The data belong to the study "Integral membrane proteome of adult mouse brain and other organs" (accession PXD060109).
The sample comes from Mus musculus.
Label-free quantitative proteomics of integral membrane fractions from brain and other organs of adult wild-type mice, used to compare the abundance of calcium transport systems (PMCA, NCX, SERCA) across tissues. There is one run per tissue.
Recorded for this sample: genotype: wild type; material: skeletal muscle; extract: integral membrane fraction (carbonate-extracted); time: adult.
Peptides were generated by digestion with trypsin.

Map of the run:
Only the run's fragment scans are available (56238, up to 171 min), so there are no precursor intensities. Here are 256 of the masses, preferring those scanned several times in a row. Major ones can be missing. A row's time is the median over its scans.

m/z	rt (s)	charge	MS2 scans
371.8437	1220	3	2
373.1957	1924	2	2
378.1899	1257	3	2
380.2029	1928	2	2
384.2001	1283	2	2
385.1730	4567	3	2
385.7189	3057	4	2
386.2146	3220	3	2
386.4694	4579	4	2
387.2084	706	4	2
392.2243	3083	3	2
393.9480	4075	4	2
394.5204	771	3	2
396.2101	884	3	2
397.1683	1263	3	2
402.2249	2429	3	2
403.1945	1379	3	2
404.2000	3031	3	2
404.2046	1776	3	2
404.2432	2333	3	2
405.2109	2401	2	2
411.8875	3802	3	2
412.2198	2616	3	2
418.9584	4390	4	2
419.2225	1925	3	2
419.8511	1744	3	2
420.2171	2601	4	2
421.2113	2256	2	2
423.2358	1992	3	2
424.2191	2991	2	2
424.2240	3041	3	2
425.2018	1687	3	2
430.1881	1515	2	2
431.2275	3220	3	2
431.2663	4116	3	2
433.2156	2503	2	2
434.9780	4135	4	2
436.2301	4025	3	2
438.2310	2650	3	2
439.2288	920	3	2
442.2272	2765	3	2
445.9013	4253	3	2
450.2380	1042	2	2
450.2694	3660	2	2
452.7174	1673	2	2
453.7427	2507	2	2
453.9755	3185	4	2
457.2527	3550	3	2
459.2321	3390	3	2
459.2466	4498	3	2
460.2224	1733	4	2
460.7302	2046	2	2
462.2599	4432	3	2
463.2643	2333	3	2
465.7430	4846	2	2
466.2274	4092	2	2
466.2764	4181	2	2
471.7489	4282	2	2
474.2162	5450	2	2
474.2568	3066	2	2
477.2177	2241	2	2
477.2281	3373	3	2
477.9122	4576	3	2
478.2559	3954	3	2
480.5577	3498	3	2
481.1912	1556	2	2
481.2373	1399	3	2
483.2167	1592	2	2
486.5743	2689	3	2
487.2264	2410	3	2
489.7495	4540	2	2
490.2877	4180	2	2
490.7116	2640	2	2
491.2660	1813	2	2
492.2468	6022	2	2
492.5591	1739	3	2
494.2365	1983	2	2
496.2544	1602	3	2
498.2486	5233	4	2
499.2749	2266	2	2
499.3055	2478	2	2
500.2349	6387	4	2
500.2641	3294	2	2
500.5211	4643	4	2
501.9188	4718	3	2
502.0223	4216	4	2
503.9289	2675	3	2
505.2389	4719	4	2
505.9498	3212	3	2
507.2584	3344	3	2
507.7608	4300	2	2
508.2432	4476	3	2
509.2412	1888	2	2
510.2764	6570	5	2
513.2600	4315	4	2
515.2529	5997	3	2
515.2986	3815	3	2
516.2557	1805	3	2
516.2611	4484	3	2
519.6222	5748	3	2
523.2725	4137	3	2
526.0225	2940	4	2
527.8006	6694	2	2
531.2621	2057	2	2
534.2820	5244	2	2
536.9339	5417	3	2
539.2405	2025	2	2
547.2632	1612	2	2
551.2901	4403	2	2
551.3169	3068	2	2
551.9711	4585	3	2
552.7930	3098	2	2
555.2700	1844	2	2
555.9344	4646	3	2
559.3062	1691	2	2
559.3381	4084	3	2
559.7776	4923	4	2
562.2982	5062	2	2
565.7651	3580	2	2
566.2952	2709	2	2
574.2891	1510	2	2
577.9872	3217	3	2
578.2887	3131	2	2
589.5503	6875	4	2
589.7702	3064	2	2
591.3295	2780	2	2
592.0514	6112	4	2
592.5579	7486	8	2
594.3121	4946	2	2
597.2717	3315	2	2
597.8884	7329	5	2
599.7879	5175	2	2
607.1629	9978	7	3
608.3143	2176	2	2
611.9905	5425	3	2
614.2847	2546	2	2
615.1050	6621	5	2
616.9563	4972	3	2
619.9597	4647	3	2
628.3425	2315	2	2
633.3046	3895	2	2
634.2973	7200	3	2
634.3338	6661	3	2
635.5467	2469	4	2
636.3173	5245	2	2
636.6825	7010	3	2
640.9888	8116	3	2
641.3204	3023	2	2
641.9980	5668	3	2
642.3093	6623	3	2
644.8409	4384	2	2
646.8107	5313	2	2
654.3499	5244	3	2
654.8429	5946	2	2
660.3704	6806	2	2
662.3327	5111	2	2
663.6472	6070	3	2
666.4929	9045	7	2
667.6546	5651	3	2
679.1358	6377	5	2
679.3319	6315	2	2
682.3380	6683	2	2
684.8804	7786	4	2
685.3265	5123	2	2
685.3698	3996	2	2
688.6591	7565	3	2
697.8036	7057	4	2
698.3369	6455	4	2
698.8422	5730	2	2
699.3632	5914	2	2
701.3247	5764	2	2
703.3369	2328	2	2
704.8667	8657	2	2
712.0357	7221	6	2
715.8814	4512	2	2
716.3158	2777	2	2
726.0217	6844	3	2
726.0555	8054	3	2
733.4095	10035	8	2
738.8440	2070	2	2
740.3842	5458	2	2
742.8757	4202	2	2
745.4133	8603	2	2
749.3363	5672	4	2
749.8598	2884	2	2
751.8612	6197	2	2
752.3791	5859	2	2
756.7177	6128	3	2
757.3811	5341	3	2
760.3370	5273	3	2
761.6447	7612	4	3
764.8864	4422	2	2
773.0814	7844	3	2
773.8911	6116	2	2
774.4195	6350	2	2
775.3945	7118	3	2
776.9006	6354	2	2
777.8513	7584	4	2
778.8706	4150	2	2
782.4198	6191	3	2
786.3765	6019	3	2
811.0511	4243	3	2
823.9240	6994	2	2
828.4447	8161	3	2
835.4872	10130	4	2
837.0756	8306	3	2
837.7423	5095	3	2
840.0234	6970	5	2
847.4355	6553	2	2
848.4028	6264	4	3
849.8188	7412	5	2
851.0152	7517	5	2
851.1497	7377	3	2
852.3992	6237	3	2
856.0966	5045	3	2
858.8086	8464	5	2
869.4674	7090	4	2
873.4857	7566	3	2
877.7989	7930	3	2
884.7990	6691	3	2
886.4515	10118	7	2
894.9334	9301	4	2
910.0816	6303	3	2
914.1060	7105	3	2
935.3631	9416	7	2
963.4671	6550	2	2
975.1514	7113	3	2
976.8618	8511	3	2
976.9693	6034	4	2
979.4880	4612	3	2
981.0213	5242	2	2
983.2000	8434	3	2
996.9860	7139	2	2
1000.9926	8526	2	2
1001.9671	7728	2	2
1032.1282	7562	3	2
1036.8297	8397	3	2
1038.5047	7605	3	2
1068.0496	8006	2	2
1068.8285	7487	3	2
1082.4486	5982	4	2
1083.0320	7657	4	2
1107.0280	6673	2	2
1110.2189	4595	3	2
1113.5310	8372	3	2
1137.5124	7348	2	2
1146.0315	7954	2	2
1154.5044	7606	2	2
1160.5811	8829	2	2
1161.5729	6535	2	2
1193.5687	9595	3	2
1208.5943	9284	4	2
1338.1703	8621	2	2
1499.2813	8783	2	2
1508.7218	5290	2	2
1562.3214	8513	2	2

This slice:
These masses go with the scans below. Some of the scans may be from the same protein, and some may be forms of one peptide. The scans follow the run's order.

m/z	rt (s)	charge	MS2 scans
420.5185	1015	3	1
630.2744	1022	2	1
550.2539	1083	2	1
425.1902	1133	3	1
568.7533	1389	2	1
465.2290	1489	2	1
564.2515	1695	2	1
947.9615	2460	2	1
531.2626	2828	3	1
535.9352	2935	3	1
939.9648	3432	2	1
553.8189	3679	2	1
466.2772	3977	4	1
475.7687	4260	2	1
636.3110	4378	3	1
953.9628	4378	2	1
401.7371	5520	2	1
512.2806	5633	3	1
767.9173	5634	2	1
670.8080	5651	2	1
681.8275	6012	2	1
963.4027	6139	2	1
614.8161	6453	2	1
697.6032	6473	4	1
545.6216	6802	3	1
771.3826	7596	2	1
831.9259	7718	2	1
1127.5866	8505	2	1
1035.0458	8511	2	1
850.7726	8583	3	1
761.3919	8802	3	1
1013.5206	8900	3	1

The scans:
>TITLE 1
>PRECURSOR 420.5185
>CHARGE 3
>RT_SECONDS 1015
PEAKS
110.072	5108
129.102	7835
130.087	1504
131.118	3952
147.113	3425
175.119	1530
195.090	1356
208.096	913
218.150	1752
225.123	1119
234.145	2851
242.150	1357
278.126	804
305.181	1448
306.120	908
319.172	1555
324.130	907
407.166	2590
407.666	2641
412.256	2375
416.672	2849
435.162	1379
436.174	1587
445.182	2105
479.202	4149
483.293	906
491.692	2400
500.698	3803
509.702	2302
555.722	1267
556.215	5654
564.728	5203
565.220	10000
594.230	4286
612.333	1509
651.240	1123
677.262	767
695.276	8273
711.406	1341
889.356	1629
Fragment annotation: y_1 +R (175.119); y_3 +SG (319.172); y_4 +C[+57.0215] (479.202); y_5 +D (594.230); y_6 +T (695.276); y_7++ +H (416.672); y_8 +G (889.356); y_8++ (445.182); y_9++ +E (509.702); b_2 +LQ (242.150); y_6-H2O (677.262); y_7-H2O++ (407.666); y_8-H2O++ (436.174); y_9-H2O++ (500.698); y_10-H2O++ (564.728); y_10-NH3++ (565.220); b_2-NH3 (225.123); internal EGH-H2O (306.120); internal EGH (324.130); imm H (110.072)
Sequences that fit: {"LQEGHTDC[+57.0215]SGR": "99%"}
Source protein: Scavenger receptor cysteine-rich type 1 protein M130 (Cd163, Q2VLH6)

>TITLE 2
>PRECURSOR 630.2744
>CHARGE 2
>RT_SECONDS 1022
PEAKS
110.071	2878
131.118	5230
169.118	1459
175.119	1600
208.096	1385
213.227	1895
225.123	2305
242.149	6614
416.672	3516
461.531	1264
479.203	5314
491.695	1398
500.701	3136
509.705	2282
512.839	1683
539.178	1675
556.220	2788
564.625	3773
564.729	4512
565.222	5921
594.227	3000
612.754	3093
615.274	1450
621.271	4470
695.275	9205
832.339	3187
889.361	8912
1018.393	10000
The same neutral mass as scan 1, in a different charge state and at about the same time. The peaks in common include that scan's b_2, y_1, y_4, y_5, y_6, y_7++, y_8 and y_9++.
Fragment annotation: y_1 +R (175.119); y_4 +C[+57.0215]SG (479.203); y_5 +D (594.227); y_6 +T (695.275); y_7 +H (832.339); y_7++ (416.672); y_8 +G (889.361); y_9 +E (1018.393); y_9++ (509.705); b_2 +LQ (242.149); y_9-H2O++ (500.701); y_10-H2O++ (564.729); y_10-NH3++ (565.222); b_2-NH3 (225.123); precursor-H2O++ (621.271); imm H (110.071)
Sequences that fit: {"LQEGHTDC[+57.0215]SGR": "99%"}
Source protein: Scavenger receptor cysteine-rich type 1 protein M130 (Cd163, Q2VLH6)

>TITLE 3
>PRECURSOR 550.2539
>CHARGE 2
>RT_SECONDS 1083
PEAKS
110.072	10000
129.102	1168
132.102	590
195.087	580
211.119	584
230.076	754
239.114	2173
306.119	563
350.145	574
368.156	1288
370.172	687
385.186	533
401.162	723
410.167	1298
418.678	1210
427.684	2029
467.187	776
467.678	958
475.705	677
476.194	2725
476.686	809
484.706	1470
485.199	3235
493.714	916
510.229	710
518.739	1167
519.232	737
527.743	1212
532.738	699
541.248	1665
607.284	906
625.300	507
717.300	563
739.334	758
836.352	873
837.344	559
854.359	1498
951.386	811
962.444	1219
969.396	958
Fragment annotation: y_1 +L (132.102); y_8 (962.444); b_2 +HT (239.114); b_3 +E (368.156); b_5 +KE (625.300); b_6 +N (739.334); b_6++ (370.172); b_7 +D (854.359); b_7++ (427.684); b_8++ +N (484.706); b_3-H2O (350.145); b_5-H2O (607.284); b_7-H2O (836.352); b_7-NH3 (837.344); b_7-H2O++ (418.678); b_8-NH3 (951.386); b_8-H2O++ (475.705); b_8-NH3++ (476.194); a_2 (211.119); precursor-H2O++ (541.248); internal ND (230.076); imm H (110.072)
Sequences that fit: {"HTEKENDNL": "99%"}
Source protein: Scavenger receptor cysteine-rich type 1 protein M130 (Cd163, Q2VLH6)

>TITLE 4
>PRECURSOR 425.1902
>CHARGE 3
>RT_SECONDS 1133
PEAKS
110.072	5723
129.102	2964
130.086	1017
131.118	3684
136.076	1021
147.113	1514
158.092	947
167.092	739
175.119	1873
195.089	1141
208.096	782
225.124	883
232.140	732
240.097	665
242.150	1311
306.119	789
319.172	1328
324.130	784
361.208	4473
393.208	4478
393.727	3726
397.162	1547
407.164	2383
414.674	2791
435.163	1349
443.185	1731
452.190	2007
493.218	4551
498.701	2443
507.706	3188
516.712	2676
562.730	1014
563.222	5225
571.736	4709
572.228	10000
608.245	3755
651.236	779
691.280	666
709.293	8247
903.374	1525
Against scan 2, the neutral mass is about 14.01 Da heavier. Recurring here: that scan's b_2 and y_1. Moved by the same mass, divided by the ion's charge: scan 2's y_4 to 493.218, y_5 to 608.245, y_6 to 709.293, y_8 to 903.374, y_9++ to 516.712.
Fragment annotation: y_1 +R (175.119); y_2 +G (232.140); y_3 +S (319.172); y_4 +C[+71.0371] (493.218); y_5 +D (608.245); y_6 +T (709.293); y_8 +GH (903.374); y_8++ (452.190); y_9++ +E (516.712); b_2 +LQ (242.150); y_1-NH3 (158.092); y_6-H2O (691.280); y_7-H2O++ (414.674); y_8-H2O++ (443.185); y_9-H2O++ (507.706); y_10-H2O++ (571.736); y_10-NH3++ (572.228); b_2-NH3 (225.124); internal GH-CO (167.092); internal GH (195.089); internal EGH-H2O (306.119); internal EGH (324.130); imm H (110.072)
Sequences that fit: {"LQEGHTDC[+71.0371]SGR": "90%"}
Source protein: Scavenger receptor cysteine-rich type 1 protein M130 (Cd163, Q2VLH6)

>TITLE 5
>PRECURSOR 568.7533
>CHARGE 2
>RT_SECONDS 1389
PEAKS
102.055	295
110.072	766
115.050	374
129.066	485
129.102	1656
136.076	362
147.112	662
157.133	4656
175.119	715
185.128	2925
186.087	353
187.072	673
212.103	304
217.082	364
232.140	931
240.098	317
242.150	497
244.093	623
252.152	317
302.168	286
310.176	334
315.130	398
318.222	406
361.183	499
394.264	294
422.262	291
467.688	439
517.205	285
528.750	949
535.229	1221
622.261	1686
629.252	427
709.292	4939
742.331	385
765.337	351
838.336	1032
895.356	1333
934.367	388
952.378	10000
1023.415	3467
Fragment annotation: y_1 +R (175.119); y_2 +G (232.140); y_3 +E (361.183); y_4 +C[+71.0371] (535.229); y_5 +S (622.261); y_6 +S (709.292); y_7 +E (838.336); y_8 +G (895.356); y_9 +G (952.378); y_10 +A (1023.415); b_2 +LA (185.128); b_3 +G (242.150); y_9-H2O (934.367); y_9-H2O++ (467.688); a_2 (157.133); internal GG (115.050); internal AG (129.066); internal AGG (186.087); internal GE (187.072); internal ES (217.082); internal GGE (244.093); internal AGGE (315.130); imm E (102.055)
Sequences that fit: {"LAGGESSC[+71.0371]EGR": "90%"}
Source protein: Scavenger receptor cysteine-rich type 1 protein M130 (Cd163, Q2VLH6)

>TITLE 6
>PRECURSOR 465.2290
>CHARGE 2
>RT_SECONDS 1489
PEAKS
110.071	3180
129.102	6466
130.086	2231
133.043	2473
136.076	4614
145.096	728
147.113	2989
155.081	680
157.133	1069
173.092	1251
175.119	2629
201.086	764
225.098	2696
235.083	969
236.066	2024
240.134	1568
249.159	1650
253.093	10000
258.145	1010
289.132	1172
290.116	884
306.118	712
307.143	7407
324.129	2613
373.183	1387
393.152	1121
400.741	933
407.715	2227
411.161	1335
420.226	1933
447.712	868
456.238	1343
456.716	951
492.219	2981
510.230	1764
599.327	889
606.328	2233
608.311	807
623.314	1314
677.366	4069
Fragment annotation: y_1 +K (147.113); y_2 +C[+57.0215] (307.143); y_3 +I (420.226); y_5 +SV (606.328); y_6 +A (677.366); y_7++ +H (407.715); b_2 +DH (253.093); b_3 +A (324.129); b_4 +S (411.161); b_5 +V (510.230); b_6 +I (623.314); y_1-H2O (129.102); y_1-NH3 (130.086); y_2-H2O (289.132); y_2-NH3 (290.116); b_2-H2O (235.083); b_3-H2O (306.118); b_4-H2O (393.152); b_5-H2O (492.219); a_2 (225.098); precursor-NH3++ (456.716); internal ASV-H2O (240.134); internal ASV (258.145); imm H (110.071); imm C(cam) (133.043)
Sequences that fit: {"DHASVIC[+57.0215]K": "99%"}
Source protein: Scavenger receptor cysteine-rich type 1 protein M130 (Cd163, Q2VLH6)

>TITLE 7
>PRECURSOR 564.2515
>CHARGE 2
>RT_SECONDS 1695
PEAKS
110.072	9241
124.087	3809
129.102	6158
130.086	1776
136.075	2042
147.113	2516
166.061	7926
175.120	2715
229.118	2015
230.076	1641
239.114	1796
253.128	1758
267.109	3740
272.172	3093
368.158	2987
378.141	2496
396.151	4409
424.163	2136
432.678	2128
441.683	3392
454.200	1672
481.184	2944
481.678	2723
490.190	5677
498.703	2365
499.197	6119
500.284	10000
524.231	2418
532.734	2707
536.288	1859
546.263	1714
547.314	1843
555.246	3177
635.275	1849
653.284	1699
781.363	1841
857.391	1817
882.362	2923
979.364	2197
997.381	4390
Relative to scan 3, the neutral mass is about 28.00 Da heavier. Shifted by that mass, divided by the ion's charge: that scan's b_2 to 267.109, b_3 to 396.151, b_5 to 653.284, b_7 to 882.362, b_7++ to 441.683.
Fragment annotation: b_1 +[+27.9949]-H (166.061); b_2 +T (267.109); b_3 +E (396.151); b_5 +KE (653.284); b_7 +ND (882.362); b_7++ (441.683); b_8++ +N (498.703); y_2-NH3 (229.118); b_3-H2O (378.141); b_5-H2O (635.275); b_7-H2O++ (432.678); b_8-NH3++ (490.190); a_2 (239.114); a_3 (368.158); precursor-H2O++ (555.246); internal ND (230.076); imm H (110.072)
Sequences that fit: {"[+27.9949]-HTEKENDNL": "90%"}
Source protein: Scavenger receptor cysteine-rich type 1 protein M130 (Cd163, Q2VLH6)

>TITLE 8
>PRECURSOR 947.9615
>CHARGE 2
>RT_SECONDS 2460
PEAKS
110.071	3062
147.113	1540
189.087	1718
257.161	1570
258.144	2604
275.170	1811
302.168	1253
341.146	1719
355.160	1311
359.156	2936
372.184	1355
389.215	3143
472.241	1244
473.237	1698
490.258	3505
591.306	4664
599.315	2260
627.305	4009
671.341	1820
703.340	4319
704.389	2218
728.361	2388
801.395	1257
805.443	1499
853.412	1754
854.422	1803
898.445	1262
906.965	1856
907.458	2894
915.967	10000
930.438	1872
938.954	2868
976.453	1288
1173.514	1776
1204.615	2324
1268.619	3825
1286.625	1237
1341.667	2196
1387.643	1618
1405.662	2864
Fragment annotation: y_1 +K (147.113); y_2 +Q (275.170); y_3 +N (389.215); y_5 +TT (591.306); y_6 +L (704.389); y_7 +T (805.443); y_11 (1268.619); b_2 +ST (189.087); b_5 +STL (490.258); b_6 +H (627.305); b_7 +T (728.361); b_13 (1405.662); b_13++ (703.340); y_2-H2O (257.161); y_2-NH3 (258.144); y_3-NH3 (372.184); y_4-NH3 (473.237); y_11-CH4SO (1204.615); y_12-CH4SO (1341.667); y_14-H2O++ (801.395); b_4-H2O (359.156); b_5-H2O (472.241); b_11-H2O (1173.514); b_12-H2O (1286.625); b_13-H2O (1387.643); a_6 (599.315); precursor-CH4SO++ (915.967); precursor-H2O++ (938.954); internal STL (302.168); imm H (110.071)
Sequences that fit: {"STSTLHTNM[+15.9949]TTLTTNQK": "99%"}
Source protein: NADH-ubiquinone oxidoreductase chain 5 (Mtnd5, P03921)

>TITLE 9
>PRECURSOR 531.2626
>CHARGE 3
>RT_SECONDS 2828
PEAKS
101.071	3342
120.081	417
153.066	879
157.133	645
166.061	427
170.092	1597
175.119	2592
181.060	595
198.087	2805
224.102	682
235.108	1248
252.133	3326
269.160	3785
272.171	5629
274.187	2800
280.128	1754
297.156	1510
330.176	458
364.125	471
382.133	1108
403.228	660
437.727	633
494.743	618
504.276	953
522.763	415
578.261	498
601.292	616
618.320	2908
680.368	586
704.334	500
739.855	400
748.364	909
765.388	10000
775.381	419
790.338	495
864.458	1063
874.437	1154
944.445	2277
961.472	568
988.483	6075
Fragment annotation: y_13++ (704.334); y_14++ +A (739.855); a_2 (157.133)
Sequences that fit: {"LAGGESSC[+57.0215]EGRVELK": "60%"}
Source protein: Scavenger receptor cysteine-rich type 1 protein M130 (Cd163, Q2VLH6), if the peptide is right

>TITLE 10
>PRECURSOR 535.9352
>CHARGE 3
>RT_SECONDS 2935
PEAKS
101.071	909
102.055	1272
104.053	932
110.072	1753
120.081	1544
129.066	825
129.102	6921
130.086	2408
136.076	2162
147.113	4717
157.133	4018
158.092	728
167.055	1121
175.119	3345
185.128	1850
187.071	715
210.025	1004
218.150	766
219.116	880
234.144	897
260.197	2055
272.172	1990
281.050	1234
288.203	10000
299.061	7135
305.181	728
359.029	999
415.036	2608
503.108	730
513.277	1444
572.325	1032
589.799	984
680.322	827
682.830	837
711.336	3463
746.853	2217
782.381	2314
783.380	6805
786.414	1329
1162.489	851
Fragment annotation: y_1 +K (147.113); y_2 +L (260.197); y_10++ (589.799); y_12++ +GE (682.830); y_13++ +G (711.336); y_14++ +A (746.853); b_2 +LA (185.128); y_1-H2O (129.102); y_1-NH3 (130.086); a_2 (157.133); imm E (102.055)
Sequences that fit: {"LAGGESSC[+71.0371]EGRVELK": "35%"}
Source protein: Scavenger receptor cysteine-rich type 1 protein M130 (Cd163, Q2VLH6), if the peptide is right

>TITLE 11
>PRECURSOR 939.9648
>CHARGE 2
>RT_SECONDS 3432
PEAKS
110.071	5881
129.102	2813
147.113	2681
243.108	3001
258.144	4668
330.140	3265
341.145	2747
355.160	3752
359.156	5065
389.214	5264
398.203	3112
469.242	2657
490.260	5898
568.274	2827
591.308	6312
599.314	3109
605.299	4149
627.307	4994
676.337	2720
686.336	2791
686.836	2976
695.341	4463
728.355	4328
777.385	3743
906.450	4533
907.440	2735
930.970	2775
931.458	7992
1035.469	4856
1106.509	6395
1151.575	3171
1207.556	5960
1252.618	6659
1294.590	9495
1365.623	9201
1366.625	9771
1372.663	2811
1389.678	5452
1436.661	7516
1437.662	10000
Relative to scan 8, the neutral mass is about 15.99 Da lighter. The peaks in common include scan 8's b_6, b_7, y_1, y_3 and y_5. Moved by the same mass, divided by the ion's charge: scan 8's b_13 to 1389.678, b_13++ to 695.341, y_11 to 1252.618.
Fragment annotation: y_1 +K (147.113); y_3 +NQ (389.214); y_5 +TT (591.308); y_10 (1151.575); y_11 +T (1252.618); b_6 (627.307); b_7 +T (728.355); b_13 (1389.678); b_13++ (695.341); y_1-H2O (129.102); y_2-NH3 (258.144); b_4-H2O (359.156); b_13-H2O++ (686.336); a_6 (599.314); precursor-H2O++ (930.970); precursor-NH3++ (931.458); imm H (110.071); b_13-H2O++ iso1 (686.836)
Sequences that fit: {"STSTLHTNMTTLTTNQK": "90%"}
Source protein: NADH-ubiquinone oxidoreductase chain 5 (Mtnd5, P03921)
Another precursor seems to contribute: AGNSLAASTAEETAGSAQSR/2 at m/z 939.94, with b_3 (243.108); b_4 (330.140); y_6 (605.299); y_7 (676.337); y_8 (777.385); y_10 (1035.469); y_11 (1106.509); y_12 (1207.556); y_13 (1294.590); y_14 (1365.623); y_15 (1436.661)

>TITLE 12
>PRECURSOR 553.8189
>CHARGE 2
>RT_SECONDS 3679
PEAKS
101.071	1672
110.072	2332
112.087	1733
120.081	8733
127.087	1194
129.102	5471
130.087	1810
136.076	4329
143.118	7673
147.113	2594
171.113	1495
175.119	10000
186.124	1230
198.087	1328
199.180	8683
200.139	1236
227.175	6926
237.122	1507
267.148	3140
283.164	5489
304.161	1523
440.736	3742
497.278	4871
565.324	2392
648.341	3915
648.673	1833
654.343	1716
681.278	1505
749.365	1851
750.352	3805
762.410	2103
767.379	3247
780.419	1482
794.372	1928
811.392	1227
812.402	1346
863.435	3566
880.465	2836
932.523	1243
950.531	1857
Fragment annotation: y_1 +R (175.119); y_4 +AYR (565.324); y_4++ (283.164); y_6 +SD (767.379); y_7 +I (880.465); y_7++ (440.736); y_8++ +L (497.278); b_2 +IL (227.175); b_8 (932.523); y_6-H2O (749.365); y_6-NH3 (750.352); y_7-NH3 (863.435); a_2 (199.180); imm R-NH3 (112.087); imm Y (136.076)
Sequences that fit: {"ILISDAYRR": "98%"}
Source protein: Mitochondrial inner membrane m-AAA protease component AFG3L2 (Afg3l2, Q8JZQ2)

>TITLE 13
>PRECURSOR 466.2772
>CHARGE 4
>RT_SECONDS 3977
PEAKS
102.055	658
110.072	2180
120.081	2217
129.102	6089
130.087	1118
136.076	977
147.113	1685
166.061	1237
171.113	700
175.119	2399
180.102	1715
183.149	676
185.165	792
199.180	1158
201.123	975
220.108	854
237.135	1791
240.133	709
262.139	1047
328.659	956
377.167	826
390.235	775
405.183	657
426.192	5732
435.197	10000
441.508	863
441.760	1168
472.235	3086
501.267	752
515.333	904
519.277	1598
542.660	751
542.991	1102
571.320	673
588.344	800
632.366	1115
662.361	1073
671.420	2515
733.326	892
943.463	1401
Fragment annotation: y_1 +K (147.113); y_2 +D (262.139); y_3 +K (390.235); y_4 +E (519.277); y_5 +L (632.366); y_14+++ (542.660); y_15+++ +H (588.344); y_15++++ (441.508); b_2 +VH (237.135); y_1-H2O (129.102); y_1-NH3 (130.087); y_4-H2O (501.267); imm E (102.055); imm H (110.072); y_15++++ iso1 (441.760); y_14+++ iso1 (542.991)
Sequences that fit: {"VHLRPLKLDSALEKDK": "90%"}
Source protein: Mitochondrial inner membrane m-AAA protease component AFG3L2 (Afg3l2, Q8JZQ2)

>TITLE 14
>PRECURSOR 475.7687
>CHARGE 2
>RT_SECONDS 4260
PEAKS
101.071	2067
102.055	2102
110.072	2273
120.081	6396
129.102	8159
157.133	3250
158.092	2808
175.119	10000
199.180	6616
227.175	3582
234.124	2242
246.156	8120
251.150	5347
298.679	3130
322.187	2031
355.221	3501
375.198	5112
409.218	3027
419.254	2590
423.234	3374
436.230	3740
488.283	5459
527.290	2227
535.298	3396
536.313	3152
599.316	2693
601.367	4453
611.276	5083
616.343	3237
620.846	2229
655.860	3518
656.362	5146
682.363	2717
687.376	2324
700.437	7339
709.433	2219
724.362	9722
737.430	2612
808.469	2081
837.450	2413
Relative to scan 12, the neutral mass is about 156.10 Da lighter. The peaks in common include that scan's b_2 and y_1. Shifted by that mass: scan 12's y_4 to 409.218 (y_3 here), y_6 to 611.276 (y_5 here), y_7 to 724.362 (y_6 here).
Fragment annotation: y_1 +R (175.119); y_3 +AY (409.218); y_5 +SD (611.276); y_6 +I (724.362); y_7 +L (837.450); b_2 +IL (227.175); y_1-NH3 (158.092); a_2 (199.180)
Sequences that fit: {"ILISDAYR": "98%"}
Source protein: Mitochondrial inner membrane m-AAA protease component AFG3L2 (Afg3l2, Q8JZQ2)
Another precursor seems to contribute: LAERGPLAQIEAR/3 at m/z 475.27, with y_2 (246.156); y_3 (375.198); y_4 (488.283); b_5 (527.290); y_5 (616.343); y_6 (687.376); b_7 (737.430); b_8 (808.469)

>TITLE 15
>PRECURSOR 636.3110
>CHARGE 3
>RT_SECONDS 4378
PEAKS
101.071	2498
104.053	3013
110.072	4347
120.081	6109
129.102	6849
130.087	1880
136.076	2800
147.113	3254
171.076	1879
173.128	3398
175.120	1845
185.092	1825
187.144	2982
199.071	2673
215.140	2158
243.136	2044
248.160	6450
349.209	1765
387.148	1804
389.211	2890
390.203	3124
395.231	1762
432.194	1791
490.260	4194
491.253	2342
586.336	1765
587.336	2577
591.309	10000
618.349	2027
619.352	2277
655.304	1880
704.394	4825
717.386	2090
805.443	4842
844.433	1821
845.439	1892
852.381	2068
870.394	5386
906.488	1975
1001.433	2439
Against scan 11, the neutral mass is about 28.00 Da heavier. Recurring here: scan 11's y_1, y_3 and y_5. Moved by the same mass: that scan's b_6 to 655.304.
Fragment annotation: y_1 +K (147.113); y_3 +NQ (389.211); y_4 +T (490.260); y_5 +T (591.309); y_6 +L (704.394); y_7 +T (805.443); y_8 +T (906.488); b_6 (655.304); b_8 +TN (870.394); b_9 +M (1001.433); y_1-H2O (129.102); y_1-NH3 (130.087); b_2-H2O (199.071); b_4-H2O (387.148); b_8-H2O (852.381); internal TL-CO (187.144); internal TL (215.140); imm Q (101.071); imm M (104.053); imm H (110.072)
Sequences that fit: {"[+27.9949]-STSTLHTNMTTLTTNQK": "75%"}
Source protein: NADH-ubiquinone oxidoreductase chain 5 (Mtnd5, P03921), if the peptide is right

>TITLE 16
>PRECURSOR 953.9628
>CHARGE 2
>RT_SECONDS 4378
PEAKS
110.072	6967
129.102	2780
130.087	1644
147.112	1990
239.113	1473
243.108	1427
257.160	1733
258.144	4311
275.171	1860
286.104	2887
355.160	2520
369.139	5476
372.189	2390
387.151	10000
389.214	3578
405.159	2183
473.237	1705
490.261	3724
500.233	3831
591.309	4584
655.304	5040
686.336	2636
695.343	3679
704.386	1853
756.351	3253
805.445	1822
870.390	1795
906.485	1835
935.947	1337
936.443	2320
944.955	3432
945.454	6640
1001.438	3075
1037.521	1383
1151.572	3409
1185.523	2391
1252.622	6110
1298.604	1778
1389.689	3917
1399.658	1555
Relative to scan 11, this peptide measures about 28.00 Da heavier. Recurring here: that scan's y_1, y_3, y_5, y_10 and y_11. Shifted by that mass: that scan's b_6 to 655.304, b_7 to 756.351.
Fragment annotation: y_1 +K (147.112); y_2 +Q (275.171); y_3 +N (389.214); y_4 +T (490.261); y_5 +T (591.309); y_6 +L (704.386); y_7 +T (805.445); y_8 +T (906.485); y_9 +M (1037.521); y_10 +N (1151.572); y_11 +T (1252.622); y_12 +H (1389.689); y_12++ (695.343); b_4 (405.159); b_6 +LH (655.304); b_7 +T (756.351); b_8 +N (870.390); b_9 +M (1001.438); y_1-H2O (129.102); y_1-NH3 (130.087); y_2-H2O (257.160); y_2-NH3 (258.144); y_3-NH3 (372.189); y_4-NH3 (473.237); y_12-H2O++ (686.336); b_3-H2O (286.104); b_4-H2O (387.151); b_5-H2O (500.233); b_11-H2O (1185.523); b_12-H2O (1298.604); b_13-H2O (1399.658); precursor-H2O++ (944.955); precursor-NH3++ (945.454); internal HT (239.113); internal NQ (243.108); imm H (110.072)
Sequences that fit: {"[+27.9949]-STSTLHTNMTTLTTNQK": "75%", "STS[+27.9949]TLHTNMTTLTTNQK": "5%", "S[+27.9949]TSTLHTNMTTLTTNQK": "5%"}
The site of the modification is ambiguous.
Source protein: NADH-ubiquinone oxidoreductase chain 5 (Mtnd5, P03921)

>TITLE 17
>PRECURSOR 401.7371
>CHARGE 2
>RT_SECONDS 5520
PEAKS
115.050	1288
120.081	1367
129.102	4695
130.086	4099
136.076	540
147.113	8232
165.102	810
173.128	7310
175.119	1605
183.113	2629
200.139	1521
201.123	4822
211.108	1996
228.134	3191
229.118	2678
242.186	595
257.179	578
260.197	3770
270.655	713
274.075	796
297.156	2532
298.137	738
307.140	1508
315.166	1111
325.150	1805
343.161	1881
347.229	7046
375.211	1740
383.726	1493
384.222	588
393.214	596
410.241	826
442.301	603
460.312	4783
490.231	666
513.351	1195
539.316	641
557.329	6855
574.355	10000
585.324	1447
Fragment annotation: y_1 +K (147.113); y_2 +L (260.197); y_3 +S (347.229); y_4 +L (460.312); y_5 +N (574.355); b_2 +[+27.9949]-SL (229.118); b_3 +N (343.161); y_1-H2O (129.102); y_1-NH3 (130.086); y_2-H2O (242.186); y_4-H2O (442.301); y_5-NH3 (557.329); b_2-H2O (211.108); b_3-H2O (325.150); a_2 (201.123); a_3 (315.166); internal LN-CO (200.139); internal LN (228.134)
Sequences that fit: {"[+27.9949]-SLNLSLK": "85%"}
Source protein: NADH-ubiquinone oxidoreductase chain 5 (Mtnd5, P03921)

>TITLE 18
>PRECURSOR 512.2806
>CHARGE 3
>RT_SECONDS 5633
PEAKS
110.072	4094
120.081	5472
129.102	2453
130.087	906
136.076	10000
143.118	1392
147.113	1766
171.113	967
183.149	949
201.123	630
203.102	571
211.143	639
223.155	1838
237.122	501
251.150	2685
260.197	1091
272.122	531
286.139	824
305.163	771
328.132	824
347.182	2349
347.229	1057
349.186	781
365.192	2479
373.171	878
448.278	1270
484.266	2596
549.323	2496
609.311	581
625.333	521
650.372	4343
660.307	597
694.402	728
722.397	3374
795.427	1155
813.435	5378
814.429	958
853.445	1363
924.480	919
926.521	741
Fragment annotation: y_1 +K (147.113); y_2 +I (260.197); y_3 +S (347.229); y_4 +T (448.278); y_5 +T (549.323); y_6 +T (650.372); y_7 +Y (813.435); y_8 +L (926.521); b_2 +HI (251.150); b_3 +N (365.192); b_5 +FP (609.311); b_5++ (305.163); b_6 +L (722.397); y_1-H2O (129.102); y_1-NH3 (130.087); y_7-H2O (795.427); b_3-H2O (347.182); a_2 (223.155); a_6 (694.402); internal PL-CO (183.149); internal SI (201.123); internal TT (203.102); internal PL (211.143); imm H (110.072); imm F (120.081); imm Y (136.076)
Sequences that fit: {"HINFPLYTTTSIK": "99%"}
Source protein: NADH-ubiquinone oxidoreductase chain 5 (Mtnd5, P03921)

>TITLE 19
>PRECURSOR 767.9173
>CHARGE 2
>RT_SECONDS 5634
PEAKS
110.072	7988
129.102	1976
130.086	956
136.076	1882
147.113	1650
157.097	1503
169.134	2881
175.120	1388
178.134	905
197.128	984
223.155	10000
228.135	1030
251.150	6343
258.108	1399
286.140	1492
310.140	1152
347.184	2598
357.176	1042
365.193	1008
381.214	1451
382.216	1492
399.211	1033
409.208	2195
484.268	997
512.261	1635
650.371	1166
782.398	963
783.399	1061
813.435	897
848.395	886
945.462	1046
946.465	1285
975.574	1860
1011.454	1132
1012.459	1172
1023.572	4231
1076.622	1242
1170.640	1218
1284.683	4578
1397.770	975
The same neutral mass as scan 18, at another charge and at about the same time. The peaks in common include that scan's b_2, b_3, y_1, y_6 and y_7.
Fragment annotation: y_1 +K (147.113); y_6 (650.371); y_7 +Y (813.435); y_9 +PL (1023.572); y_10 +F (1170.640); y_11 +N (1284.683); y_12 +I (1397.770); b_2 +HI (251.150); b_3 +N (365.193); b_4 +F (512.261); y_1-H2O (129.102); y_1-NH3 (130.086); b_3-H2O (347.184); a_2 (223.155); a_4 (484.268); internal IN (228.135); imm H (110.072); imm Y (136.076)
Sequences that fit: {"HINFPLYTTTSIK": "99%"}
Source protein: NADH-ubiquinone oxidoreductase chain 5 (Mtnd5, P03921)

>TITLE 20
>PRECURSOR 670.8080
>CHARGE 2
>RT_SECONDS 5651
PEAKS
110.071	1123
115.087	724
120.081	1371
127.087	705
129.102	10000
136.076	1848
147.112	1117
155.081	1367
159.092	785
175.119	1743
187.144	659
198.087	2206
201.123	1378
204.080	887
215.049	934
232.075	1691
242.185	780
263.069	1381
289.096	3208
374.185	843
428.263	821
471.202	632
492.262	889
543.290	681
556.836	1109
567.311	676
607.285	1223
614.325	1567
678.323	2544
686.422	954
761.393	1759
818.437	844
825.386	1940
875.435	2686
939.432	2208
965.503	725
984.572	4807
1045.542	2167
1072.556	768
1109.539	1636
Fragment annotation: y_1 +R (175.119); y_4 +LM[+15.9949]G (492.262); y_5 +D (607.285); y_6 +A (678.323); y_7 +F (825.386); y_8 +N (939.432); y_10 +GL (1109.539); b_2 +AC[+57.0215] (232.075); b_3 +G (289.096); y_4-CH4SO (428.263); y_5-CH4SO (543.290); y_6-CH4SO (614.325); y_7-CH4SO (761.393); y_8-CH4SO (875.435); y_10-CH4SO (1045.542); a_2 (204.080); imm F (120.081)
Sequences that fit: {"AC[+57.0215]GLNFADLM[+15.9949]GR": "99%"}
Source protein: Synaptic vesicle membrane protein VAT-1 homolog (Vat1, Q62465)

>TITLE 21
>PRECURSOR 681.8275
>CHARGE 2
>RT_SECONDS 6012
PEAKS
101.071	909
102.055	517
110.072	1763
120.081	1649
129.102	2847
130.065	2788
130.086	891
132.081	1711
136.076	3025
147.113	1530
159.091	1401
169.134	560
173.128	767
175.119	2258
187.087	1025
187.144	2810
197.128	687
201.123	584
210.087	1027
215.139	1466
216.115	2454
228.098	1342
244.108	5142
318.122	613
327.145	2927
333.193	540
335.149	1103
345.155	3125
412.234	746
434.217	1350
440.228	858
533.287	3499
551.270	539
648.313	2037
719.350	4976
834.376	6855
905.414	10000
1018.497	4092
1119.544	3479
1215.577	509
Fragment annotation: y_1 +R (175.119); y_2 +C[+57.0215] (335.149); y_3 +V (434.217); y_4 +V (533.287); y_5 +D (648.313); y_6 +A (719.350); y_7 +D (834.376); y_8 +A (905.414); y_9 +L (1018.497); y_10 +T (1119.544); b_2 +GW (244.108); b_3 +T (345.155); y_2-NH3 (318.122); y_10-H2O++ (551.270); b_3-H2O (327.145); b_4-H2O (440.228); a_2 (216.115); internal TL-CO (187.144); internal TL-H2O (197.128); internal TL (215.139); imm W (159.091)
Sequences that fit: {"GWTLADADVVC[+57.0215]R": "99%"}
Source protein: Scavenger receptor cysteine-rich type 1 protein M130 (Cd163, Q2VLH6)

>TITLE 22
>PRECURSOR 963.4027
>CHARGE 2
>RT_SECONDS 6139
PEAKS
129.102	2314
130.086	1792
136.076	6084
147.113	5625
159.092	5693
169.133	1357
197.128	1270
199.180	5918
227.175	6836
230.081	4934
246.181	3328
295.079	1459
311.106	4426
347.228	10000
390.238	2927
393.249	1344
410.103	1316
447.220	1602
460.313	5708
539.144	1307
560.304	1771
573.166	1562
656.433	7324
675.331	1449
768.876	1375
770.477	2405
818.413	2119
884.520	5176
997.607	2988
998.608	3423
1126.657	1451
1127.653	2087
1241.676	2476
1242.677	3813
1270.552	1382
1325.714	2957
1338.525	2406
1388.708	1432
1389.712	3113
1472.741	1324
Fragment annotation: y_1 +K (147.113); y_4 +NDA (447.220); y_5 +L (560.304); y_6 +D (675.331); y_11 (1338.525); y_1-H2O (129.102); y_1-NH3 (130.086); imm W (159.092)
Sequences that fit: {"GSWGTVC[+57.0215]DDSWDLNDAK": "90%"}
Source protein: Scavenger receptor cysteine-rich type 1 protein M130 (Cd163, Q2VLH6)
Another precursor seems to contribute: ILYM[+15.9949]M[+15.9949]DEINNPVLTVK/2 at m/z 962.99, with b_2 (227.175); y_2 (246.181); y_3 (347.228); b_3 (390.238); y_4 (460.313); y_6 (656.433); y_7 (770.477); y_8 (884.520); y_9 (997.607); y_11 (1241.676); y_12 (1388.708)

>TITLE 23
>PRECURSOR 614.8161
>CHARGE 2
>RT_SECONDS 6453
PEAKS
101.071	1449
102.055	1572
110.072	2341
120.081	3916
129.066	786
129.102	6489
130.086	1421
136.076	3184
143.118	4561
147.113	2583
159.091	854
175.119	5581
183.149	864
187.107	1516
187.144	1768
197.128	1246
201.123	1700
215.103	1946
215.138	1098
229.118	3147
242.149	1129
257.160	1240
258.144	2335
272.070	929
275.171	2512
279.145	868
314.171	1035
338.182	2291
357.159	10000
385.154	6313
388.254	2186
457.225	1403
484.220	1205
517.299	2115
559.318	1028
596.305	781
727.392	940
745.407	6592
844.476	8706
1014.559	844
Fragment annotation: y_1 +K (147.113); y_2 +Q (275.171); y_3 +I (388.254); y_4 +E (517.299); y_6 +EV (745.407); y_7 +V (844.476); b_3 +C[+39.9949]AG (272.070); b_4 +I (385.154); b_5 +V (484.220); y_1-H2O (129.102); y_1-NH3 (130.086); y_2-H2O (257.160); y_2-NH3 (258.144); y_6-H2O (727.392); a_4 (357.159); internal AGI (242.149); internal VEVE (457.225); imm Q (101.071); imm E (102.055)
Sequences that fit: {"C[+39.9949]AGIVEVEIQK": "70%"}
Source protein: Scavenger receptor cysteine-rich type 1 protein M130 (Cd163, Q2VLH6), if the peptide is right

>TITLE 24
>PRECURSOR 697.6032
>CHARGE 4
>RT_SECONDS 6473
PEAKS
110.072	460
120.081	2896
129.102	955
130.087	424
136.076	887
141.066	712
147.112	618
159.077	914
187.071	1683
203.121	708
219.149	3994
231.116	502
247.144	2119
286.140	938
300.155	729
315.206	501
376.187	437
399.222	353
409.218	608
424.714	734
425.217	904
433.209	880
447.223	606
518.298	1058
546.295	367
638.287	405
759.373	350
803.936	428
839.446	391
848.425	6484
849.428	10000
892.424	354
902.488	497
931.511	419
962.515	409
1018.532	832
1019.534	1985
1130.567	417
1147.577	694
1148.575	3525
Fragment annotation: y_1 +K (147.112); y_8 (902.488); y_15++ (892.424); y_19+++ (759.373); b_2 +GE (187.071); b_3 +V (286.140); b_4 +L (399.222); y_1-H2O (129.102); y_1-NH3 (130.087); a_2 (159.077); imm H (110.072); imm Y (136.076)
Sequences that fit: {"GEVLIHQVQYQEMDSKADDLDLLK": "90%"}
Source protein: Scavenger receptor cysteine-rich type 1 protein M130 (Cd163, Q2VLH6)

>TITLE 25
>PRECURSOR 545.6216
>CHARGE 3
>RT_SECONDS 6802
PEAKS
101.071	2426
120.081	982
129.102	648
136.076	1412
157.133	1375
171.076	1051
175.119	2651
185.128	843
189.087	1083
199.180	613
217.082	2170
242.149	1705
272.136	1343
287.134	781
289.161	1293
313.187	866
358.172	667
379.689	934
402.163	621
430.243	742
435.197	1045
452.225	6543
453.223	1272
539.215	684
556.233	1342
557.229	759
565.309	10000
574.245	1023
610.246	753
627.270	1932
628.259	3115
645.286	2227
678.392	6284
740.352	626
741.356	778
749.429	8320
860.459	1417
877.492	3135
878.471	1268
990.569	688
Fragment annotation: y_1 +R (175.119); y_2 +N (289.161); y_3 +Y (452.225); y_4 +L (565.309); y_5 +I (678.392); y_6 +A (749.429); y_7 +Q (877.492); y_8 +L (990.569); b_2 +TD (217.082); b_4 +AN (402.163); b_6 +TA (574.245); b_7 +A (645.286); y_2-NH3 (272.136); y_3-NH3 (435.197); y_7-NH3 (860.459); b_6-H2O (556.233); b_7-H2O (627.270); b_7-NH3 (628.259); b_8-H2O (740.352); a_2 (189.087); internal AL-CO (157.133); internal AL (185.128); internal LQ (242.149); internal ANT (287.134); internal ALQ (313.187); internal ANTA (358.172); imm Q (101.071); imm Y (136.076)
Sequences that fit: {"TDANTAALQAILYNR": "99%"}
Source protein: NADH-ubiquinone oxidoreductase chain 5 (Mtnd5, P03921)

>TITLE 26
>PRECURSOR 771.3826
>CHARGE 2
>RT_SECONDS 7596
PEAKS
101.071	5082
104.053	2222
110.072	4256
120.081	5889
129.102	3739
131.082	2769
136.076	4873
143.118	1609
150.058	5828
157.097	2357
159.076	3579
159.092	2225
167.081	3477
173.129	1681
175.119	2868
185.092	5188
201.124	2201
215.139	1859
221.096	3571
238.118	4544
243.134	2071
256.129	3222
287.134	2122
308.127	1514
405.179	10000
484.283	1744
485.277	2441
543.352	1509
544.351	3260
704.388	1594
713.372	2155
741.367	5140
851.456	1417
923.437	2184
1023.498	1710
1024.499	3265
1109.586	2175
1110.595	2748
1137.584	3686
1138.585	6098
Fragment annotation: y_1 +M (150.058); y_2 +A (221.096); y_3 +S (308.127); y_4 +P (405.179); b_2 +SA (159.076); b_3 +Q (287.134); b_7 (741.367); b_9 +PW (1024.499); b_10 +L (1137.584); a_2 (131.082); a_7 (713.372); a_10 (1109.586); internal PS-CO (157.097); internal PS-H2O (167.081); internal PS (185.092); internal PSA-H2O (238.118); internal PSA (256.129); imm Q (101.071); imm M (104.053); imm H (110.072); imm F (120.081); imm W (159.092); a_10 iso1 (1110.595)
Sequences that fit: {"SAQFGLHPWLPSAM": "99%"}
Source protein: NADH-ubiquinone oxidoreductase chain 5 (Mtnd5, P03921)

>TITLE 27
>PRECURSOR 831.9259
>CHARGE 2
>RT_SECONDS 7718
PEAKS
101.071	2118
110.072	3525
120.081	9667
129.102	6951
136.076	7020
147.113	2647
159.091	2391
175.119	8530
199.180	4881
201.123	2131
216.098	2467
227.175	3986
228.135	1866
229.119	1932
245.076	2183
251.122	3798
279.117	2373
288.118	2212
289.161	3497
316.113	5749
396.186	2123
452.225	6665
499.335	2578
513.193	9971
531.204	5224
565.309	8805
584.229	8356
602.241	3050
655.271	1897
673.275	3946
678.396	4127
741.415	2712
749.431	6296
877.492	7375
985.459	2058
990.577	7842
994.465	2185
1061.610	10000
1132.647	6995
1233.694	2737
Against scan 25, the neutral mass is about 27.99 Da heavier. Shared peaks include that scan's y_1, y_2, y_3, y_4, y_5, y_6, y_7 and y_8. Shifted by that mass: that scan's b_2 to 245.076, b_6 to 602.241, b_7 to 673.275.
Fragment annotation: y_1 +R (175.119); y_2 +N (289.161); y_3 +Y (452.225); y_4 +L (565.309); y_5 +I (678.396); y_6 +A (749.431); y_7 +Q (877.492); y_8 +L (990.577); y_9 +A (1061.610); y_10 +A (1132.647); y_11 +T (1233.694); b_2 +[+27.9949]-TD (245.076); b_3 +A (316.113); b_5 +NT (531.204); b_6 +A (602.241); b_7 +A (673.275); b_10 +LQA (985.459); b_5-H2O (513.193); b_6-H2O (584.229); b_7-H2O (655.271); a_3 (288.118); internal IL-CO (199.180); internal NT (216.098); internal IL (227.175); imm Q (101.071); imm Y (136.076)
Sequences that fit: {"[+27.9949]-TDANTAALQAILYNR": "80%", "T[+27.9949]DANTAALQAILYNR": "5%"}
The site of the modification is ambiguous.
Source protein: NADH-ubiquinone oxidoreductase chain 5 (Mtnd5, P03921)

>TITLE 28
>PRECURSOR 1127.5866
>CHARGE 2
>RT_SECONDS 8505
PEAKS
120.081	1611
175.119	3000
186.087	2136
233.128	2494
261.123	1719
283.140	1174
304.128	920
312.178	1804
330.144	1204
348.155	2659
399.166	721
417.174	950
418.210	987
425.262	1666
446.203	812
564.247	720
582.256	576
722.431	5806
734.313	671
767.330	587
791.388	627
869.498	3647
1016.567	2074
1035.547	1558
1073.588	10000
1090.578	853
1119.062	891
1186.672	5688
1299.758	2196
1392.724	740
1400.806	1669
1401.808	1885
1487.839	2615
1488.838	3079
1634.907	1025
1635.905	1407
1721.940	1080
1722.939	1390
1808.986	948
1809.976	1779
Fragment annotation: y_1 +R (175.119); y_2 +H (312.178); y_3 +I (425.262); y_6 +PSI (722.431); y_7 +F (869.498); y_8 +F (1016.567); y_9 +G (1073.588); y_10 +L (1186.672); y_11 +L (1299.758); y_12 +T (1400.806); y_13 +S (1487.839); y_14 +F (1634.907); y_15 +S (1721.940); b_2 +AN (186.087); b_3 +P (283.140); b_4 +Y (446.203); b_7 +SSF (767.330); a_4 (418.210); internal PY-CO (233.128); internal PY (261.123); internal PYS-H2O (330.144); internal PYS (348.155); internal PYSSF (582.256); imm F (120.081); y_12 iso1 (1401.808); y_13 iso1 (1488.838); y_14 iso1 (1635.905); y_15 iso1 (1722.939)
Sequences that fit: {"ANPYSSFSTLLGFFPSIIHR": "99%"}
Source protein: NADH-ubiquinone oxidoreductase chain 5 (Mtnd5, P03921)

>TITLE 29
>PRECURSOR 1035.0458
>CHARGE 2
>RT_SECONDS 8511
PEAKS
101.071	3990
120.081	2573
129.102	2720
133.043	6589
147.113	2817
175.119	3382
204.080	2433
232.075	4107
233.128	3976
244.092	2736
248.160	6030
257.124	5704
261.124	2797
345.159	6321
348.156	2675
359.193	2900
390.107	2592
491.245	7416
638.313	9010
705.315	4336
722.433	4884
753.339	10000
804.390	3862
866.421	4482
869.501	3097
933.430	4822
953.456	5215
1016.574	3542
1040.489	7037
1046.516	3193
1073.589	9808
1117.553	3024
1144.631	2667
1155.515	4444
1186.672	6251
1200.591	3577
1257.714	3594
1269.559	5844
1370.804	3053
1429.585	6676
Against scan 28, this peptide measures about 185.08 Da lighter. Shared peaks include that scan's y_1, y_6, y_7, y_8, y_9 and y_10. Moved by the same mass: scan 28's b_4 to 261.124 (b_2 here).
Fragment annotation: y_1 +R (175.119); y_6 (722.433); y_7 +F (869.501); y_8 +F (1016.574); y_9 +G (1073.589); y_10 +L (1186.672); b_2 +PY (261.124); b_3 +S (348.156); b_11 (1200.591); a_2 (233.128); imm F (120.081)
Sequences that fit: {"PYSSFSTLLGFFPSIIHR": "90%"}
Source protein: NADH-ubiquinone oxidoreductase chain 5 (Mtnd5, P03921)

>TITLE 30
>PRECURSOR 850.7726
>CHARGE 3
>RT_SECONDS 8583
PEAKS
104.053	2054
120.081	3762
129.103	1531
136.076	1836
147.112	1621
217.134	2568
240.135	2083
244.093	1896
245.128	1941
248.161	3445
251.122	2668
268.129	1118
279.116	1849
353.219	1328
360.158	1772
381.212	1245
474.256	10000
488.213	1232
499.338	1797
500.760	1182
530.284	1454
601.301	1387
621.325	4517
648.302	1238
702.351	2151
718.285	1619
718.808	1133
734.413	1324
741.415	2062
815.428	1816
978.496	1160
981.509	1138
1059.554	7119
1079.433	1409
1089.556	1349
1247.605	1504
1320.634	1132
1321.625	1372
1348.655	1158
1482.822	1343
Fragment annotation: y_1 +K (147.112); y_5 (601.301); y_6 +T (702.351); y_7 +L (815.428); y_9 +PF (1059.554); y_9++ (530.284); y_11 +GM (1247.605); y_12 +T (1348.655); b_6 (648.302); b_11 (1089.556); y_1-H2O (129.103); imm M (104.053); imm F (120.081); imm Y (136.076)
Sequences that fit: {"TSSC[+57.0215]LVIGSLALTGMPFLTGFYSK": "90%"}
Source protein: NADH-ubiquinone oxidoreductase chain 5 (Mtnd5, P03921)

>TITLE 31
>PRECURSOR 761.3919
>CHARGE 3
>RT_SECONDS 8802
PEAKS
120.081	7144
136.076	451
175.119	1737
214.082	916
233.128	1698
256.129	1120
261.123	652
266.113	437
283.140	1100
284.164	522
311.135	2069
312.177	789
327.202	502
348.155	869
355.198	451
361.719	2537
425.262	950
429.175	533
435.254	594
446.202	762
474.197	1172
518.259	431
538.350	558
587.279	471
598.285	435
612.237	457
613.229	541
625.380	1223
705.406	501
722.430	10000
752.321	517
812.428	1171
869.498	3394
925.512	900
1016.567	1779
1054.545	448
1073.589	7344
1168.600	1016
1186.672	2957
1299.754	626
Compared with scan 28, the neutral mass is about 28.00 Da heavier. Recurring here: scan 28's y_2, y_3, y_6, y_7, y_8, y_9, y_10 and y_11. Moved by the same mass: that scan's b_2 to 214.082, b_3 to 311.135, b_4 to 474.197.
Fragment annotation: y_1 +R (175.119); y_2 +H (312.177); y_3 +I (425.262); y_4 +I (538.350); y_5 +S (625.380); y_6 +P (722.430); y_6++ (361.719); y_7 +F (869.498); y_7++ (435.254); y_8 +F (1016.567); y_9 +G (1073.589); y_10 +L (1186.672); y_11 +L (1299.754); b_2 +[+27.9949]-AN (214.082); b_3 +P (311.135); b_4 +Y (474.197); y_6-NH3 (705.406); a_3 (283.140); a_4 (446.202); internal PY-CO (233.128); internal PY (261.123); internal PYS (348.155); imm F (120.081); imm Y (136.076)
Sequences that fit: {"[+27.9949]-ANPYSSFSTLLGFFPSIIHR": "85%"}
Source protein: NADH-ubiquinone oxidoreductase chain 5 (Mtnd5, P03921)

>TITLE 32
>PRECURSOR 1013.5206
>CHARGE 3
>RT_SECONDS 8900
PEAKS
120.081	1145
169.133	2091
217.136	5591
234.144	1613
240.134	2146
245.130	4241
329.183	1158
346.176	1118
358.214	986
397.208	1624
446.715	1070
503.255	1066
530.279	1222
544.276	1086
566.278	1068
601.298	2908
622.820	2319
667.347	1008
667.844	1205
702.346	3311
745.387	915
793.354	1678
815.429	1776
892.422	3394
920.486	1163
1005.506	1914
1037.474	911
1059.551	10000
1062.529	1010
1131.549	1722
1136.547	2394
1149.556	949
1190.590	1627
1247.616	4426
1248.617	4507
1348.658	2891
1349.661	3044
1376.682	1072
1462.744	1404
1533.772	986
Against scan 30, the neutral mass is about 488.24 Da heavier. Recurring here: scan 30's y_5, y_6, y_7, y_9, y_9++, y_11 and y_12. Moved by the same mass: scan 30's b_6 to 1136.547 (b_10 here).
Fragment annotation: y_2 +SK (234.144); y_3 +Y (397.208); y_4 +F (544.276); y_5 +G (601.298); y_6 +T (702.346); y_7 +L (815.429); y_9 +PF (1059.551); y_9++ (530.279); y_10 +M (1190.590); y_11 +G (1247.616); y_12 +T (1348.658); b_2 +IM (245.130); b_9 (1037.474); b_10 +V (1136.547); a_2 (217.136); internal GSLA (329.183); internal PFT (346.176); internal PFL (358.214); imm F (120.081); y_11 iso1 (1248.617); y_12 iso1 (1349.661)
Sequences that fit: {"IMPFTSSC[+57.0215]LVIGSLALTGMPFLTGFYSK": "90%"}
Source protein: NADH-ubiquinone oxidoreductase chain 5 (Mtnd5, P03921)

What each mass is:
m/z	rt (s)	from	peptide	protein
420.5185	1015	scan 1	LQEGHTDC[+57.0215]SGR	Cd163
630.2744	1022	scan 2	LQEGHTDC[+57.0215]SGR	Cd163
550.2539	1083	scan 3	HTEKENDNL	Cd163
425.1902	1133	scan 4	LQEGHTDC[+71.0371]SGR	Cd163
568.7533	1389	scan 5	LAGGESSC[+71.0371]EGR	Cd163
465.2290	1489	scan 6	DHASVIC[+57.0215]K	Cd163
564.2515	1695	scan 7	[+27.9949]-HTEKENDNL	Cd163
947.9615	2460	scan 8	STSTLHTNM[+15.9949]TTLTTNQK	Mtnd5
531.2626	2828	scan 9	LAGGESSC[+57.0215]EGRVELK (uncertain)	Cd163, if the peptide is right
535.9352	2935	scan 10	LAGGESSC[+71.0371]EGRVELK (only a guess)	Cd163, if the peptide is right
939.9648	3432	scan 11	STSTLHTNMTTLTTNQK	Mtnd5
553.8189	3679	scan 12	ILISDAYRR	Afg3l2
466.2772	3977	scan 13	VHLRPLKLDSALEKDK	Afg3l2
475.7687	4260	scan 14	ILISDAYR	Afg3l2
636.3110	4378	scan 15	[+27.9949]-STSTLHTNMTTLTTNQK (uncertain)	Mtnd5, if the peptide is right
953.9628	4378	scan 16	[+27.9949]-STSTLHTNMTTLTTNQK (site uncertain)	Mtnd5
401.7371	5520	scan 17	[+27.9949]-SLNLSLK	Mtnd5
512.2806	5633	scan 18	HINFPLYTTTSIK	Mtnd5
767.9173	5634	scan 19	HINFPLYTTTSIK	Mtnd5
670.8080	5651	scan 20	AC[+57.0215]GLNFADLM[+15.9949]GR	Vat1
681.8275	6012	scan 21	GWTLADADVVC[+57.0215]R	Cd163
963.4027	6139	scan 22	GSWGTVC[+57.0215]DDSWDLNDAK	Cd163
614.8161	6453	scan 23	C[+39.9949]AGIVEVEIQK (uncertain)	Cd163, if the peptide is right
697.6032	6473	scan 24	GEVLIHQVQYQEMDSKADDLDLLK	Cd163
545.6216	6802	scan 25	TDANTAALQAILYNR	Mtnd5
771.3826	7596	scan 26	SAQFGLHPWLPSAM	Mtnd5
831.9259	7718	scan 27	[+27.9949]-TDANTAALQAILYNR (site uncertain)	Mtnd5
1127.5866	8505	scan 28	ANPYSSFSTLLGFFPSIIHR	Mtnd5
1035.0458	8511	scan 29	PYSSFSTLLGFFPSIIHR	Mtnd5
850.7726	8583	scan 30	TSSC[+57.0215]LVIGSLALTGMPFLTGFYSK	Mtnd5
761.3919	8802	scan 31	[+27.9949]-ANPYSSFSTLLGFFPSIIHR	Mtnd5
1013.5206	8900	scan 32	IMPFTSSC[+57.0215]LVIGSLALTGMPFLTGFYSK	Mtnd5

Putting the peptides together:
- Scans 1, 2, 3, 4, 5, 6, 7, 21, 22 and 24: 7 peptides of Scavenger receptor cysteine-rich type 1 protein M130 (Cd163, Q2VLH6). These scans cover residues 190-197, 400-411, 584-594, 932-942, 949-965, 1082-1105 and 1113-1121 of its 1121 residues. Scans 9, 10 and 23 may belong here too.
- Scans 8, 11, 16, 17, 18, 19, 25, 26, 27, 28, 29, 30, 31 and 32: 9 peptides of NADH-ubiquinone oxidoreductase chain 5 (Mtnd5, P03921). These scans cover residues 29-41, 162-176, 224-237, 365-392, 516-535, 541-547 and 565-581 of its 607 residues. Scan 15 may belong here too.
- Scans 12, 13 and 14: 3 peptides of Mitochondrial inner membrane m-AAA protease component AFG3L2 (Afg3l2, Q8JZQ2). These scans cover residues 488-503 and 702-710 of its 802 residues.